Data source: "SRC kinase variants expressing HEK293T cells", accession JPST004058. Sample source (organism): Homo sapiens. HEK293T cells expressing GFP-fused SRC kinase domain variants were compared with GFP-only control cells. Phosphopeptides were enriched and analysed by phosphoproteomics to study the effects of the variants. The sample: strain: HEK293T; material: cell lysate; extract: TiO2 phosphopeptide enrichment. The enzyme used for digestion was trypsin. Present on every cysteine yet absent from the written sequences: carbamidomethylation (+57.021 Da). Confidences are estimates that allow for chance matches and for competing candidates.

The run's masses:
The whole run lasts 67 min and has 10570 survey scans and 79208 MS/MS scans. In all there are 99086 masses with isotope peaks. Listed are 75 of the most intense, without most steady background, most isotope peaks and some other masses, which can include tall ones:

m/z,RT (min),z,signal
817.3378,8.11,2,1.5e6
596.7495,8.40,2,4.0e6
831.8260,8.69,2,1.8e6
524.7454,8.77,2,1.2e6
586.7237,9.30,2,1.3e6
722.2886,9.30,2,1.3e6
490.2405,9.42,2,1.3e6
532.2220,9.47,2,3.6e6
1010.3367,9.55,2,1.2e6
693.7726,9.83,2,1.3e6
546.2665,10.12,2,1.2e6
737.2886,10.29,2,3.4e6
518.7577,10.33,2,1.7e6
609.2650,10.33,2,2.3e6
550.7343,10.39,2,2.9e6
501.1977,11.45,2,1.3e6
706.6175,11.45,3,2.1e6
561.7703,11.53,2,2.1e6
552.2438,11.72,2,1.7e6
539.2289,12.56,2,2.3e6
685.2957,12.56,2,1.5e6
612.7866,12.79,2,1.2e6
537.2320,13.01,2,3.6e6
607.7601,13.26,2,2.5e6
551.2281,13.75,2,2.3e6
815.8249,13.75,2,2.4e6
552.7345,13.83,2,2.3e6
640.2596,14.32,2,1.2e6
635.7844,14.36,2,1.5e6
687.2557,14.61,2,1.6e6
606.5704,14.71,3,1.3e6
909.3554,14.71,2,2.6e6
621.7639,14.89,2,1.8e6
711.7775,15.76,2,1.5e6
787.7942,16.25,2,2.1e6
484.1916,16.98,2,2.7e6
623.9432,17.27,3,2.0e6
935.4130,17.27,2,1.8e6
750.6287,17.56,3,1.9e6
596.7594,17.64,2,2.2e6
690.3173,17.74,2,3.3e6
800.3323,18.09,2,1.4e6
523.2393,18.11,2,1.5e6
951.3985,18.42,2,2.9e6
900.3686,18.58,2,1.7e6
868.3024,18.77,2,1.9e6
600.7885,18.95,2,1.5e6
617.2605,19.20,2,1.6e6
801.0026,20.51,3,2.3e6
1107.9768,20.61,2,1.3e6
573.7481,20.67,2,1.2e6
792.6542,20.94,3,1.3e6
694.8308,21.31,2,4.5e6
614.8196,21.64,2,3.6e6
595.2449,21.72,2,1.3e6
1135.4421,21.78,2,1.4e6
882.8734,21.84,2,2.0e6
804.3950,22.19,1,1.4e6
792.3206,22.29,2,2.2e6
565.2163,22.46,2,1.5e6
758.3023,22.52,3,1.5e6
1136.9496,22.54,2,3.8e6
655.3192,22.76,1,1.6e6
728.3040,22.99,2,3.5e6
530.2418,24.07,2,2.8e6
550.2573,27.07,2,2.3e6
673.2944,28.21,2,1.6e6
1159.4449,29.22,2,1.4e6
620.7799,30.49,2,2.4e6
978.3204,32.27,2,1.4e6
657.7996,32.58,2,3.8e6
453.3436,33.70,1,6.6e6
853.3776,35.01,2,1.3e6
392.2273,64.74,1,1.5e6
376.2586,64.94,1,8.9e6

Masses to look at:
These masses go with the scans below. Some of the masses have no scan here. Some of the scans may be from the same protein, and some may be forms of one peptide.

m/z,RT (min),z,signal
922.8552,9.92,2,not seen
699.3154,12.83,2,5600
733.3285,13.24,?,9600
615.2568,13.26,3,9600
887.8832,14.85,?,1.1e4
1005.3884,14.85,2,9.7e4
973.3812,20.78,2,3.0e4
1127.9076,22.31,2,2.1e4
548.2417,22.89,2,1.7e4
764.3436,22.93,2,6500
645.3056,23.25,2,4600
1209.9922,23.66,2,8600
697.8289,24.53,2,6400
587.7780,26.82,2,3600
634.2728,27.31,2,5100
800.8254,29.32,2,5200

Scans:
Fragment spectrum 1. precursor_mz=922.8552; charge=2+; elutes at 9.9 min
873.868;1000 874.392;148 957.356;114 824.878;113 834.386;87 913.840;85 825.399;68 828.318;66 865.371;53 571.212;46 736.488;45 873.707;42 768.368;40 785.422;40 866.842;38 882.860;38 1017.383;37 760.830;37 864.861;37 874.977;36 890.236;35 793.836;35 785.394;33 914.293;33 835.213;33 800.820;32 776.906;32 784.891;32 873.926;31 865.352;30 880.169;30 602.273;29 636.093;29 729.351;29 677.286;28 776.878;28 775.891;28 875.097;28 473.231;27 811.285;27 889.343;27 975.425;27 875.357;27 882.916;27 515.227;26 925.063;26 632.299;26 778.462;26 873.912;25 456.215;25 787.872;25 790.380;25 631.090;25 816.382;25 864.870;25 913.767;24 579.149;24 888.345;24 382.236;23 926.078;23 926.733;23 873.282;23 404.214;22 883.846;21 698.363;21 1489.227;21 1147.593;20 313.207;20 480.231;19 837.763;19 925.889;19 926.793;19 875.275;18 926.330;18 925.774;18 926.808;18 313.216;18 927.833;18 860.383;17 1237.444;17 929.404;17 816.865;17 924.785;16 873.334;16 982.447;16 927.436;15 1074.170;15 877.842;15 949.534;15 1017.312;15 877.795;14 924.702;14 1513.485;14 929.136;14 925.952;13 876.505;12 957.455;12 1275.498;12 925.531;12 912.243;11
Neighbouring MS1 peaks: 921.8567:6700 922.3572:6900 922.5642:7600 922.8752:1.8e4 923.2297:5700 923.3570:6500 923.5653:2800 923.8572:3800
Marked peaks:
404.214 y(3)
571.212 y(4)
828.318 y(6)
957.356 y(7)
1237.444 y(9)
313.207 b(2)
888.345 b(6)
1017.383 b(7)
473.231 y(4)-H3PO4
602.273 y(5)-H3PO4
811.285 y(6)-NH3
382.236 b(3)-H3PO4
677.286 b(5)-H3PO4
790.380 b(6)-H3PO4
800.820 b(12)-H3PO4^2
873.868 precursor-H3PO4^2
913.840 precursor-H2O^2
889.343 b(6) isotope
Assignment: RRS[Phospho]QS[Phospho]IEQES[Phospho]QEK - fairly confident, 90%
Source protein: Pre-mRNA-splicing factor 38B (PRPF38B, Q5VTL8)

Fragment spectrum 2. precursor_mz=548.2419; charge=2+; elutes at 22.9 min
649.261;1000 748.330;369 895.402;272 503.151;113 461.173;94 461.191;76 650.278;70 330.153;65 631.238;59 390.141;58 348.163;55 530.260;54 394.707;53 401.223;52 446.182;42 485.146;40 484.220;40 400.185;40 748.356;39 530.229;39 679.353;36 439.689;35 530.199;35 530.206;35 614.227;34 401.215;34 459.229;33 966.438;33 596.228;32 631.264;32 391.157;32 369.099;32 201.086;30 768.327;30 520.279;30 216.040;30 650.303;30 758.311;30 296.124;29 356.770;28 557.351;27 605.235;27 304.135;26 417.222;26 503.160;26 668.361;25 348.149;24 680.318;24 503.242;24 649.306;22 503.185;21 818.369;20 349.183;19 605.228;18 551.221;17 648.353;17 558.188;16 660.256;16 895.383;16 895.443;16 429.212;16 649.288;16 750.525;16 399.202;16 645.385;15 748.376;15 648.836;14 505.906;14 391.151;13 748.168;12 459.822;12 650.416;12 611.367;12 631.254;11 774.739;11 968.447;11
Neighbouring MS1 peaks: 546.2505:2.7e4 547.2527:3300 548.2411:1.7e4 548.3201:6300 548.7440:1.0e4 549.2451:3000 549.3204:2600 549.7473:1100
Marked peaks:
390.141 y(2)
461.173 y(3)
649.261 y(5)
748.330 y(6)
895.402 y(7)
966.438 y(8)
201.086 b(2)
348.149 b(3)
530.199 y(4)-H2O
631.254 y(5)-H2O
439.689 y(7)-NH3^2
429.212 b(4)-H2O
530.260 b(5)-H2O
503.151 internal-TSAY[Phospho]
216.040 Imm-Y(ph)
Assignment: EAFVTSAY[Phospho]K - confident, 99%
Source protein: Nuclear speckle splicing regulatory protein 1 (NSRP1, Q9H0G5)

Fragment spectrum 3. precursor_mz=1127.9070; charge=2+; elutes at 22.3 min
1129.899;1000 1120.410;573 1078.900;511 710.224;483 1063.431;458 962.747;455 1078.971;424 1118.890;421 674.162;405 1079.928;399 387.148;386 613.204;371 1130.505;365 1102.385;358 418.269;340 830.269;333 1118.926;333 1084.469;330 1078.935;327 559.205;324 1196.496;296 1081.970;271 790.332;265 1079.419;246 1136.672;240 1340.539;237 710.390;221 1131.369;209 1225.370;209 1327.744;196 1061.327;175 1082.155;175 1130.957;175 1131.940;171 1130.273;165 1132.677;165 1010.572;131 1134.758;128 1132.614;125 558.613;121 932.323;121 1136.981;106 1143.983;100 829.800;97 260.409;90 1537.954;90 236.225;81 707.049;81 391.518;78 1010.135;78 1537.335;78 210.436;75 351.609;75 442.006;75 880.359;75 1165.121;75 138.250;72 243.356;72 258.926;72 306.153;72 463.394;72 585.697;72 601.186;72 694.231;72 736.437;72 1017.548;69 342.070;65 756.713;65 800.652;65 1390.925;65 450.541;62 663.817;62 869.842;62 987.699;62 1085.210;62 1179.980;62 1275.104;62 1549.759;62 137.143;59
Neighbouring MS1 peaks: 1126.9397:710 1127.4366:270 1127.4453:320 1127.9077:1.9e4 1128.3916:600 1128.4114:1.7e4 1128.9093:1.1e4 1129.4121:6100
Marked peaks:
418.269 y(4)
790.332 y(6)
387.148 b(4)
613.204 b(6)-H2O
1078.900 precursor-H3PO4^2
1118.890 precursor-H2O^2
Assignment: AGEEDEGEEDSDSDY[Phospho]EISAK - doubtful, 30%; alternatively AGEEDEGEEDSDSDYEIS[Phospho]AK - doubtful, 15%; alternatively AGEEDEGEEDSDS[Phospho]DYEISAK - doubtful, 5%
The peaks do not settle the modification site.
Source protein: NBAS subunit of NRZ tethering complex (NBAS, A2RRP1), if the peptide is right

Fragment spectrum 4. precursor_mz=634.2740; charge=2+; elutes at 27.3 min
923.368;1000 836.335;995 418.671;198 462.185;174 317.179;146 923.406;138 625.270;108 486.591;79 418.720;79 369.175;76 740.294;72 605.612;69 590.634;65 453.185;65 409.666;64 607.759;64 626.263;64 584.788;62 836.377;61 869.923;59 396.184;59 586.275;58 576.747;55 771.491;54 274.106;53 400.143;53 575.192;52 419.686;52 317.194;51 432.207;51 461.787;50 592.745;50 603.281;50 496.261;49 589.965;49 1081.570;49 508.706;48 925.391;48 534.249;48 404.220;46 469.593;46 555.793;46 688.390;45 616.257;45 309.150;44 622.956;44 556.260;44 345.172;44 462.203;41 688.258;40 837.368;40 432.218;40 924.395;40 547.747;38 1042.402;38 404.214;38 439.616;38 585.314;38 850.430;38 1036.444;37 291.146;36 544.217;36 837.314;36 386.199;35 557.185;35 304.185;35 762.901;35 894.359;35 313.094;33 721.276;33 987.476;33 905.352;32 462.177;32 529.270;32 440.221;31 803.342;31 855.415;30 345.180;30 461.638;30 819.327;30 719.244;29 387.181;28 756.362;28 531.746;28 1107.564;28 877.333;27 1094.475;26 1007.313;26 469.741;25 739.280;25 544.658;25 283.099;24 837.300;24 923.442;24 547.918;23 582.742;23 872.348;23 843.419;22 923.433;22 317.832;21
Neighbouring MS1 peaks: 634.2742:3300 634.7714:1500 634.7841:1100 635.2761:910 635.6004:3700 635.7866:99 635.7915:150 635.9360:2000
Marked peaks:
496.261 y(4)
739.280 y(5)
836.335 y(6)
418.671 y(6)^2
923.368 y(7)
462.185 y(7)^2
1036.444 y(8)
345.180 b(4)
432.207 b(5)
529.270 b(6)
721.276 y(5)-H2O
409.666 y(6)-H2O^2
905.352 y(7)-H2O
453.185 y(7)-H2O^2
404.214 a(5)
625.270 precursor-H2O^2
575.192 internal-SPY[Phospho]F
Assignment: SSGISPY[Phospho]FSSR - confident, 99%
Source protein: Zinc finger protein GLI2 (GLI2, P10070)

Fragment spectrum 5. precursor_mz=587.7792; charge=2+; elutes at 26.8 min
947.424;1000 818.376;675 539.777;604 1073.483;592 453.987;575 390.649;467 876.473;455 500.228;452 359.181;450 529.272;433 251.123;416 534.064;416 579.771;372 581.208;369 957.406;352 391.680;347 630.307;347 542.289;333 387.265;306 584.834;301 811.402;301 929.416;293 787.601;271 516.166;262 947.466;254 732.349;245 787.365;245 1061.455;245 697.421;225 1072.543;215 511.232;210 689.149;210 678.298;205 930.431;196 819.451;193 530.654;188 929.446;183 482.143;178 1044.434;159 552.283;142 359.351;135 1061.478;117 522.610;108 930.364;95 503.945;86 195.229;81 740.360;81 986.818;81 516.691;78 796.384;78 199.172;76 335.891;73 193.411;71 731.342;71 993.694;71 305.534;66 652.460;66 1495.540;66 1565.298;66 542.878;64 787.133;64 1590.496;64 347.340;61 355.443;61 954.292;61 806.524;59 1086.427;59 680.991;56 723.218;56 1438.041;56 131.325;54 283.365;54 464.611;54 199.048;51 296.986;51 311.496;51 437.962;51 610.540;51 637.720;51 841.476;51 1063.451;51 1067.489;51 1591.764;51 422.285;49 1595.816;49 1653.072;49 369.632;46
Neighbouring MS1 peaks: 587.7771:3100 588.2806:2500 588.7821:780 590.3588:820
Marked peaks:
387.265 y(3)
630.307 y(4)
731.342 y(5)
818.376 y(6)
947.424 y(7)
1061.455 y(8)
929.416 y(7)-H2O
1044.434 y(8)-NH3
Assignment: LNESTY[Phospho]VLR - confident, 99%
Source protein: 3'-5' exoribonuclease HELZ2 (HELZ2, Q9BYK8)

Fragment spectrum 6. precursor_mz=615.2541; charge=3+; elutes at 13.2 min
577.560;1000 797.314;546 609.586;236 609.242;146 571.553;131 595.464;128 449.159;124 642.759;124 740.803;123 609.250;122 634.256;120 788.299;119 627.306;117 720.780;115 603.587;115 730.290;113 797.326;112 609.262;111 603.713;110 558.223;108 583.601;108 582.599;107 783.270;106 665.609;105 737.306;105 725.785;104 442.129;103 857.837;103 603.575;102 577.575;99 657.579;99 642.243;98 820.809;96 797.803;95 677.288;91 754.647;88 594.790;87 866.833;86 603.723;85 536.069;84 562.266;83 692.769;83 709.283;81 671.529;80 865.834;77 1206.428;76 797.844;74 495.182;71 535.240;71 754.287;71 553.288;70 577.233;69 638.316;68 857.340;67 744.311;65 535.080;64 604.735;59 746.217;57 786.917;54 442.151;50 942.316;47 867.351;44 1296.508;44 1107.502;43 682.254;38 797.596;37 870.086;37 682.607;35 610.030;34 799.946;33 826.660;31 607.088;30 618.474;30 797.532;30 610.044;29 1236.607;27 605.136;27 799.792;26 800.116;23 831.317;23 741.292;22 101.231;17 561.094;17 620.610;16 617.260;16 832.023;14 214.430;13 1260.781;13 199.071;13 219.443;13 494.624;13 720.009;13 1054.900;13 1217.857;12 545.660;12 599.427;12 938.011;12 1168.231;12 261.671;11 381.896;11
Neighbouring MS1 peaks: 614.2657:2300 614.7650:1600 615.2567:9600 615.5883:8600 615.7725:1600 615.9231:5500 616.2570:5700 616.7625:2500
Marked peaks:
737.306 y(6)
1206.428 y(9)
603.723 y(9)^2
797.314 y(13)^2
865.834 y(14)^2
577.560 y(14)^3
638.316 b(6)
634.256 b(10)^2
740.803 b(12)^2
820.809 b(13)^2
788.299 y(13)-H2O^2
857.340 y(14)-NH3^2
682.254 b(11)-H2O^2
582.599 precursor-H3PO4^3
609.250 precursor-H2O^3
609.586 precursor-NH3^3
857.837 y(14)-NH3^2 isotope
Assignment: IHSGDKPY[Phospho]ECNVCGK - fairly confident, 95%
Source protein: Zinc finger protein OZF (ZNF146, Q15072)

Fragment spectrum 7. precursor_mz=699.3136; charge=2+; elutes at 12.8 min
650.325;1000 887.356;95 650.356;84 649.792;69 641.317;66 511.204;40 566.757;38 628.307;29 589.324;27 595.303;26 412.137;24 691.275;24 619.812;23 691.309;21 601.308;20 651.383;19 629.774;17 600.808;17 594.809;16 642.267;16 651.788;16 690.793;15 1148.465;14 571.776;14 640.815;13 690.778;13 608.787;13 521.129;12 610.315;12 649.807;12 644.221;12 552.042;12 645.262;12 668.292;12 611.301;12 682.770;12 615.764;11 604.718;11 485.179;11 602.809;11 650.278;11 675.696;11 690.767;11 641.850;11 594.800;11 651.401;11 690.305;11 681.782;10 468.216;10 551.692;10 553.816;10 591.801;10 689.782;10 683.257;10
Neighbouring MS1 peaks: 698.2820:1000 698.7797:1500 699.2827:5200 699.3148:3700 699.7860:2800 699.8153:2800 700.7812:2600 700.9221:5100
Marked peaks:
589.324 y(5)
594.809 y(12)^2
468.216 b(5)-H3PO4
650.325 precursor-H3PO4^2
690.305 precursor-H2O^2
690.793 precursor-NH3^2
Assignment: [Acetyl]-S[Phospho]TGPTAATGSNRR - tentative, 45%; alternatively [Acetyl]-STGPTAATGS[Phospho]NRR - doubtful, 20%; alternatively [Acetyl]-STGPTAAT[Phospho]GSNRR - doubtful, 15%
The peaks do not settle the modification site.
Source protein: Vesicle-associated membrane protein 3 (VAMP3, Q15836)

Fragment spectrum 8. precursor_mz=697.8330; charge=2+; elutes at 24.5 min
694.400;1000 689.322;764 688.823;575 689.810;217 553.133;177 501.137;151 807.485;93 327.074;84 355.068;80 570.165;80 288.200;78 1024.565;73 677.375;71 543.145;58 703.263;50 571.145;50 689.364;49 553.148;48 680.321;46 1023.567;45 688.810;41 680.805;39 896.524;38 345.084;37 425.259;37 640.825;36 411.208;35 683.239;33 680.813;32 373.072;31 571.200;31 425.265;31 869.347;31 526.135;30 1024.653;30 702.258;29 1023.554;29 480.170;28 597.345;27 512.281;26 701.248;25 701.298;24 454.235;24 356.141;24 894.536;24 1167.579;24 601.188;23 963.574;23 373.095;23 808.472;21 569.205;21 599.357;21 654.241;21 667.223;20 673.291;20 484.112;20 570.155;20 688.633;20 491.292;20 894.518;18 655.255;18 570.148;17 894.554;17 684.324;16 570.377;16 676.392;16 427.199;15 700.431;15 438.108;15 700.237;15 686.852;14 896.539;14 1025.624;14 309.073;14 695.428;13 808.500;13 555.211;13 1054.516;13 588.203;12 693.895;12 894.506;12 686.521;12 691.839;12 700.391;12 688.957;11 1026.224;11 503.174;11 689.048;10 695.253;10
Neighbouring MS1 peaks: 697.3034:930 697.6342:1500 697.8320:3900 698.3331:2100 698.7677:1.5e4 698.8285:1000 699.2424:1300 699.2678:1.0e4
Marked peaks:
288.200 y(2)
425.265 y(3)
597.345 y(5)
694.400 y(6)
807.485 y(7)
894.518 y(8)
1023.554 y(9)
512.281 y(9)^2
501.137 b(3)
701.248 b(5)
869.347 b(7)
676.392 y(6)-H2O
677.375 y(6)-NH3
355.068 b(2)-NH3
484.112 b(3)-NH3
570.155 b(4)-H2O
571.145 b(4)-NH3
683.239 b(5)-H2O
688.823 precursor-H2O^2
689.322 precursor-NH3^2
Assignment: QY[Phospho]ESLPATHIR - fairly confident, 90%
Source protein: Metastasis-associated protein MTA3 (MTA3, Q9BTC8)

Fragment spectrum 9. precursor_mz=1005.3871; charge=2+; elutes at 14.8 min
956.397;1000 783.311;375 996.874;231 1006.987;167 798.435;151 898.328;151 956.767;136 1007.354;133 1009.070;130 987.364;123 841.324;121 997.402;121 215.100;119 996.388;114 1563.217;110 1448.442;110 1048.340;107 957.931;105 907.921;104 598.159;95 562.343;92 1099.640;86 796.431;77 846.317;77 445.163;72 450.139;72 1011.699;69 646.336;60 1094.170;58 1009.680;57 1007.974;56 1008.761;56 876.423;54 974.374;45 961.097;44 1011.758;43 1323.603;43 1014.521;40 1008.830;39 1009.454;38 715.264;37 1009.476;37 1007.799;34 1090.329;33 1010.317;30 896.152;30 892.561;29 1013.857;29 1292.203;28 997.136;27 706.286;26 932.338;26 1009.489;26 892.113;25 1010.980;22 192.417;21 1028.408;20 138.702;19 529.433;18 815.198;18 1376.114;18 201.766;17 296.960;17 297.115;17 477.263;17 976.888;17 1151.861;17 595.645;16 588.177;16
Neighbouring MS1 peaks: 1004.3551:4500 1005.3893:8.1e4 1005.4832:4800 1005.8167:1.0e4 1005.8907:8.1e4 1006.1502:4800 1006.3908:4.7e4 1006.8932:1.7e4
Marked peaks:
796.431 y(7)
783.311 y(14)^2
898.328 y(16)^2
215.100 b(2)
445.163 b(4)
1448.442 b(13)
932.338 b(17)^2
1323.603 y(12)-H3PO4
715.264 b(8)-H3PO4
956.397 precursor-H3PO4^2
996.388 precursor-H2O^2
996.874 precursor-NH3^2
Assignment: DVDDGSGS[Phospho]PHS[Phospho]PHQLSSK - leaning, 70%; alternatively DVDDGS[Phospho]GSPHS[Phospho]PHQLSSK - doubtful, 10%
The peaks do not settle the modification site.
Source protein: Serine/threonine-protein kinase WNK1 (WNK1, Q9H4A3)

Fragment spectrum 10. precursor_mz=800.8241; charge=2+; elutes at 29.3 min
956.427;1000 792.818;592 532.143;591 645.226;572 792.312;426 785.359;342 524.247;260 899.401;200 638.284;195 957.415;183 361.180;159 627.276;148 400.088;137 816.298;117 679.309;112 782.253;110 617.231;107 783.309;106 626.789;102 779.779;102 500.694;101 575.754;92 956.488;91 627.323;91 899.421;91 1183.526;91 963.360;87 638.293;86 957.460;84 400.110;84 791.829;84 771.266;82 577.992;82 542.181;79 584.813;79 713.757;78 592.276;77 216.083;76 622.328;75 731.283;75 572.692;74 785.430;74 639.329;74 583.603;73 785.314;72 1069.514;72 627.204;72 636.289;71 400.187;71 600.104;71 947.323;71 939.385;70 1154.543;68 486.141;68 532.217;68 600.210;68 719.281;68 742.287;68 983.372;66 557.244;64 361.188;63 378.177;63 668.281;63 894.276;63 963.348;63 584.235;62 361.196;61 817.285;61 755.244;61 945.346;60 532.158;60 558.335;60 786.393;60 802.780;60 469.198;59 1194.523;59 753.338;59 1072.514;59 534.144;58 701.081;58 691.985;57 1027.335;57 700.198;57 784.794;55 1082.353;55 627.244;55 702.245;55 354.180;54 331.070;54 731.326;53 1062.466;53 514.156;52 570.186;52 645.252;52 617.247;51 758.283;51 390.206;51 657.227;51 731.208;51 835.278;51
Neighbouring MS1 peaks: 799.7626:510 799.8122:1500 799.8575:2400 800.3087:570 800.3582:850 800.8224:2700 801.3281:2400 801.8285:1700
Marked peaks:
361.180 y(3)
524.247 y(4)
638.293 y(5)
785.359 y(6)
899.401 y(7)
956.427 y(8)
1069.514 y(9)
1183.526 y(10)
592.276 y(10)^2
679.309 y(12)^2
331.070 b(2)
532.143 b(4)
645.226 b(5)
702.245 b(6)
816.298 b(7)
963.360 b(8)
939.385 y(8)-NH3
626.789 y(11)-H2O^2
627.276 y(11)-NH3^2
400.088 b(3)-H2O
945.346 b(8)-H2O
617.231 a(5)
791.829 precursor-H2O^2
792.312 precursor-NH3^2
792.818 precursor-NH3^2 isotope
Assignment: Y[Phospho]SSNLGNFNYGER - confident, 99%
Source protein: a variant or close relative of Apoptosis inhibitor 5 (API5, Q9BZZ5)

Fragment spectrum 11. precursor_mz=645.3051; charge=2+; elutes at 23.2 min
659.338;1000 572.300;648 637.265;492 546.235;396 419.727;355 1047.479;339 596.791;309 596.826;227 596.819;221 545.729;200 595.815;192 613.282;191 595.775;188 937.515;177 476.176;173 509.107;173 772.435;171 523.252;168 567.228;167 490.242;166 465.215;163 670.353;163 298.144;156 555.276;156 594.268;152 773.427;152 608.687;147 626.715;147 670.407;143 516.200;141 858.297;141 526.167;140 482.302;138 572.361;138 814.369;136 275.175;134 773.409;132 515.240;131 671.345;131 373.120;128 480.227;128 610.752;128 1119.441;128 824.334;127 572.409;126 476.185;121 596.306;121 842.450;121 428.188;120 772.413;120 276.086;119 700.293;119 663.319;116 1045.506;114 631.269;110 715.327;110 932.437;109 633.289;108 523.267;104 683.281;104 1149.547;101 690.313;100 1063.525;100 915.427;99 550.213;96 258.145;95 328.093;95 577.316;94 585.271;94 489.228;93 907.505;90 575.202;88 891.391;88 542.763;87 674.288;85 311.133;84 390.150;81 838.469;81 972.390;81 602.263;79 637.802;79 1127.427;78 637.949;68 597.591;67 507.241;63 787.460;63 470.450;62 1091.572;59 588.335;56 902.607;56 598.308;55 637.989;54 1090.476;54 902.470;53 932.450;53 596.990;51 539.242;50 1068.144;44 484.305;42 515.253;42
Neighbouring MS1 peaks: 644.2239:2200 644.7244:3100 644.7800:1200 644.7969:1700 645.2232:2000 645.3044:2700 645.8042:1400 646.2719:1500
Marked peaks:
275.175 y(2)
572.300 y(5)
659.338 y(6)
772.413 y(7)
932.450 y(8)
1047.479 y(9)
631.269 b(5)
258.145 y(2)-NH3
555.276 y(5)-NH3
915.427 y(8)-NH3
515.240 y(9)-H2O^2
700.293 b(6)-H2O
Assignment: EIDCLSPEAQK - confident, 99%
Source protein: Leucine-rich repeat flightless-interacting protein 1 (LRRFIP1, Q32MZ4)

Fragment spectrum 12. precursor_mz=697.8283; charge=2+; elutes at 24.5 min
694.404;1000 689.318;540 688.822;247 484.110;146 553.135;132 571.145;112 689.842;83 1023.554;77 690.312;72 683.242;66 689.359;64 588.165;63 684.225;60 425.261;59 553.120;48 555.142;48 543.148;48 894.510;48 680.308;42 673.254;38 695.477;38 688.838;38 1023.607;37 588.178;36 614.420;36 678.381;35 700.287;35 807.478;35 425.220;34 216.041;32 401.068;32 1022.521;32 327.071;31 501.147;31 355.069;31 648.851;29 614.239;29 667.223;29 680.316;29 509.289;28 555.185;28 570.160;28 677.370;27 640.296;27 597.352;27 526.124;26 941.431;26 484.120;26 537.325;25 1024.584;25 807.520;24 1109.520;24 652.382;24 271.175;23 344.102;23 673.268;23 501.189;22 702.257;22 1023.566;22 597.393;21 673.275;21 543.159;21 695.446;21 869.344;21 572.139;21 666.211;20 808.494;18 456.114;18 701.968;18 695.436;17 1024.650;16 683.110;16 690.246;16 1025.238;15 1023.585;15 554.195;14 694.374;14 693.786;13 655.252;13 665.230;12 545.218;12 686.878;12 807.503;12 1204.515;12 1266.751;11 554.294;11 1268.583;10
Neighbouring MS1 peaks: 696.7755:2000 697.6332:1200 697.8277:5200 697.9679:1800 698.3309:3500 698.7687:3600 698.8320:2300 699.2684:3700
The same precursor as scan 8 and at about the same time. Shared peaks include that scan's b(3), b(7), y(3), y(5), y(6), y(7), y(8) and y(9).
Marked peaks:
425.261 y(3)
597.352 y(5)
694.404 y(6)
807.478 y(7)
894.510 y(8)
1023.554 y(9)
501.147 b(3)
588.165 b(4)
869.344 b(7)
271.175 y(2)-NH3
509.289 y(4)-NH3
677.370 y(6)-NH3
355.069 b(2)-NH3
484.110 b(3)-NH3
570.160 b(4)-H2O
571.145 b(4)-NH3
683.242 b(5)-H2O
684.225 b(5)-NH3
545.218 b(9)-H2O^2
344.102 a(2)
648.851 precursor-H3PO4^2
688.822 precursor-H2O^2
689.318 precursor-NH3^2
216.041 Imm-Y(ph)
Assignment: QY[Phospho]ESLPATHIR - confident, 99%
Source protein: Metastasis-associated protein MTA3 (MTA3, Q9BTC8)

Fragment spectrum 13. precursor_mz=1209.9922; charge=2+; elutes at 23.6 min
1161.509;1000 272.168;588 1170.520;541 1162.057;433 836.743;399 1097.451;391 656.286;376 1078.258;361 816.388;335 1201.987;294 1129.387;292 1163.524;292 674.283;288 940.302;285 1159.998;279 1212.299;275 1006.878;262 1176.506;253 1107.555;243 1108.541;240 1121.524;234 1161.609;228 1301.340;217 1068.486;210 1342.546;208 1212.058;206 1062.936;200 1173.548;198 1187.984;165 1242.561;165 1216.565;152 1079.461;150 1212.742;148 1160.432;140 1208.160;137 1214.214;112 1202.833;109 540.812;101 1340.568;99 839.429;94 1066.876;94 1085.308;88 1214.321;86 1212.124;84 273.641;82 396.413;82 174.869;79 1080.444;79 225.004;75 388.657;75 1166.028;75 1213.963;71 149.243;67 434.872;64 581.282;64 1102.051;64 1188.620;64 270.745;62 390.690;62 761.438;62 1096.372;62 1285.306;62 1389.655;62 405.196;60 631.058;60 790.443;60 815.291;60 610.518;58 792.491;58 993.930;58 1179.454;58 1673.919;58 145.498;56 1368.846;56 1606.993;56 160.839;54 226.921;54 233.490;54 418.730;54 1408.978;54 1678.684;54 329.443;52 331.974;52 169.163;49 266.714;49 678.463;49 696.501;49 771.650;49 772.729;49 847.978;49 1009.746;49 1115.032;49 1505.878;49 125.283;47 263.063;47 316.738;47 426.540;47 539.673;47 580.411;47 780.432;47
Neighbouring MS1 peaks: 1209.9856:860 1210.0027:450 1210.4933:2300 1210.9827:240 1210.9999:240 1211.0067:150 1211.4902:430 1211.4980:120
Marked peaks:
272.168 y(2)
1079.461 y(9)
674.283 b(6)
1173.548 b(10)
1340.568 b(11)
1389.655 y(12)-H3PO4
1242.561 b(11)-H3PO4
Assignment: MPTQSEEEKLS[Phospho]PS[Phospho]PTTEDPR - tentative, 55%; alternatively MPTQSEEEKLS[Phospho]PSPTT[Phospho]EDPR - doubtful, 20%; alternatively MPTQSEEEKLS[Phospho]PSPT[Phospho]TEDPR - doubtful, 15%
The peaks do not settle the modification site.
Source protein: Metastasis-associated protein MTA3 (MTA3, Q9BTC8)

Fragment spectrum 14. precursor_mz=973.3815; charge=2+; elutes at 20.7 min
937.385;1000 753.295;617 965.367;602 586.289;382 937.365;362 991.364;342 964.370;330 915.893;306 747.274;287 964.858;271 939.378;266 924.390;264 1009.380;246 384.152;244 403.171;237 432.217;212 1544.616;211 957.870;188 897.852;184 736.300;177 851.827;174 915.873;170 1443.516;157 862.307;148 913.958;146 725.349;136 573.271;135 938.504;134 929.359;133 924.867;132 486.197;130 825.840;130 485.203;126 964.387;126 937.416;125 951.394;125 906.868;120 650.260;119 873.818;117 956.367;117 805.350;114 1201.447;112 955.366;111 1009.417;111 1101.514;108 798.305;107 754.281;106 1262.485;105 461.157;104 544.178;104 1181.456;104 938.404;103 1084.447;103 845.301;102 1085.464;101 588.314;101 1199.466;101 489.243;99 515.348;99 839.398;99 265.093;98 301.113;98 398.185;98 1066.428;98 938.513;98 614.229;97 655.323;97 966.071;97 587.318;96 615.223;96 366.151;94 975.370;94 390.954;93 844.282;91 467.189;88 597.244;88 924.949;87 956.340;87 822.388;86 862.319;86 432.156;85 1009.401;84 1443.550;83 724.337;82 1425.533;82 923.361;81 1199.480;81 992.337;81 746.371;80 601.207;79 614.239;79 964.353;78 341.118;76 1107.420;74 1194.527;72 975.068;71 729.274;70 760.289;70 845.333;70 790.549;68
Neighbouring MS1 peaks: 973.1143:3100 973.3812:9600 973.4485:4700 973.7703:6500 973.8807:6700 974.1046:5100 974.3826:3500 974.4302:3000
Marked peaks:
432.217 y(4)
489.243 y(5)
586.289 y(6)
753.295 y(7)
937.385 y(9)
1084.447 y(10)
1199.480 y(11)
1443.550 y(13)
1544.616 y(14)
301.113 b(3)
747.274 b(7)
862.307 b(8)
1009.380 b(9)
655.323 y(7)-H3PO4
839.398 y(9)-H3PO4
1066.428 y(10)-H2O
1101.514 y(11)-H3PO4
1181.456 y(11)-H2O
1425.533 y(13)-H2O
384.152 b(4)-H2O
485.203 b(5)-H2O
614.239 b(6)-H2O
615.223 b(6)-NH3
729.274 b(7)-H2O
844.282 b(8)-H2O
991.364 b(9)-H2O
992.337 b(9)-NH3
1262.485 b(12)-H3PO4
924.390 precursor-H3PO4^2
964.370 precursor-H2O^2
964.858 precursor-NH3^2
965.367 precursor-NH3^2 isotope
Assignment: EGNTTEDDFPSS[Phospho]PGNGNK - fairly confident, 90%; alternatively EGNTTEDDFPS[Phospho]SPGNGNK - doubtful, 10%
The peaks do not settle the modification site.
Source protein: Pre-mRNA-splicing regulator WTAP (WTAP, Q15007)

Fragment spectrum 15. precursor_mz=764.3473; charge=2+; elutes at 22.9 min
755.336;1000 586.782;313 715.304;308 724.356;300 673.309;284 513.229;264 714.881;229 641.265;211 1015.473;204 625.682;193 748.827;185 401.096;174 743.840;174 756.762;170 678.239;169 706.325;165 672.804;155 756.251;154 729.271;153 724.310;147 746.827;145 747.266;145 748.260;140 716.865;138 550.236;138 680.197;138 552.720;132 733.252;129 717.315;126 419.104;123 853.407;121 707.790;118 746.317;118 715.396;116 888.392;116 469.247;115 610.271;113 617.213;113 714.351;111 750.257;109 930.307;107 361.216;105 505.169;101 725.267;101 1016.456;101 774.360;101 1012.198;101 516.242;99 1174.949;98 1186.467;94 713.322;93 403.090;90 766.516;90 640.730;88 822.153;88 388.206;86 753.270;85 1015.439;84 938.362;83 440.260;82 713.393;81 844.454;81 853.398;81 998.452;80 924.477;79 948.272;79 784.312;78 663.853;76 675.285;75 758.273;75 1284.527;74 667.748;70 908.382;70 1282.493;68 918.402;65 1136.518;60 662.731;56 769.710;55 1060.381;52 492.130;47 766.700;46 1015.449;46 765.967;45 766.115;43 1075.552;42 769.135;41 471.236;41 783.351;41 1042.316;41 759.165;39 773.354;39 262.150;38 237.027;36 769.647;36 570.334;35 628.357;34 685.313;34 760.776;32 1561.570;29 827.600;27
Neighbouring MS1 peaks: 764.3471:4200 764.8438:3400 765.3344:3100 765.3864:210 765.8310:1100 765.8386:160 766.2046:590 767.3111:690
Marked peaks:
262.150 y(2)
361.216 y(3)
675.285 y(5)
774.360 y(6)
918.402 y(8)
1015.449 y(9)
707.790 y(11)^2
513.229 b(3)
610.271 b(4)
853.398 b(7)
998.452 y(9)-NH3
755.336 precursor-H2O^2
Assignment: LY[Phospho]RPGSVAY[Phospho]VSR - confident, 99%
Source protein: ATP-citrate synthase (ACLY, P53396)

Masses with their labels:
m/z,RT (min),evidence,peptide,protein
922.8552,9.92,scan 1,RRS[Phospho]QS[Phospho]IEQES[Phospho]QEK,PRPF38B
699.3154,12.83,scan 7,[Acetyl]-S[Phospho]TGPTAATGSNRR (site uncertain),VAMP3
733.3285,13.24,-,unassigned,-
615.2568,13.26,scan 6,IHSGDKPY[Phospho]ECNVCGK,ZNF146
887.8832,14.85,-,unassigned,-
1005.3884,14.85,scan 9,DVDDGSGS[Phospho]PHS[Phospho]PHQLSSK (site uncertain),WNK1
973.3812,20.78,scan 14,EGNTTEDDFPSS[Phospho]PGNGNK (site uncertain),WTAP
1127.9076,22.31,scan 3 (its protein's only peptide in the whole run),AGEEDEGEEDSDSDY[Phospho]EISAK (only a guess),"NBAS, if the peptide is right (rests on one peptide)"
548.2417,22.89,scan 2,EAFVTSAY[Phospho]K,NSRP1
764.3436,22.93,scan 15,LY[Phospho]RPGSVAY[Phospho]VSR,ACLY
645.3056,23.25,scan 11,EIDCLSPEAQK,LRRFIP1
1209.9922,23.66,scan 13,MPTQSEEEKLS[Phospho]PS[Phospho]PTTEDPR (site uncertain),MTA3
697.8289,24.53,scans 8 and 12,QY[Phospho]ESLPATHIR,MTA3
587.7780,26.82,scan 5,LNESTY[Phospho]VLR,HELZ2
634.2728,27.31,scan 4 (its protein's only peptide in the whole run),SSGISPY[Phospho]FSSR,GLI2 (rests on one peptide)
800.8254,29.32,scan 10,Y[Phospho]SSNLGNFNYGER,a variant or close relative of API5

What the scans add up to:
- Scans 8, 12 and 13: 2 peptides of Metastasis-associated protein MTA3 (MTA3, Q9BTC8). These scans cover residues 96-106 and 418-437 of its 594 residues.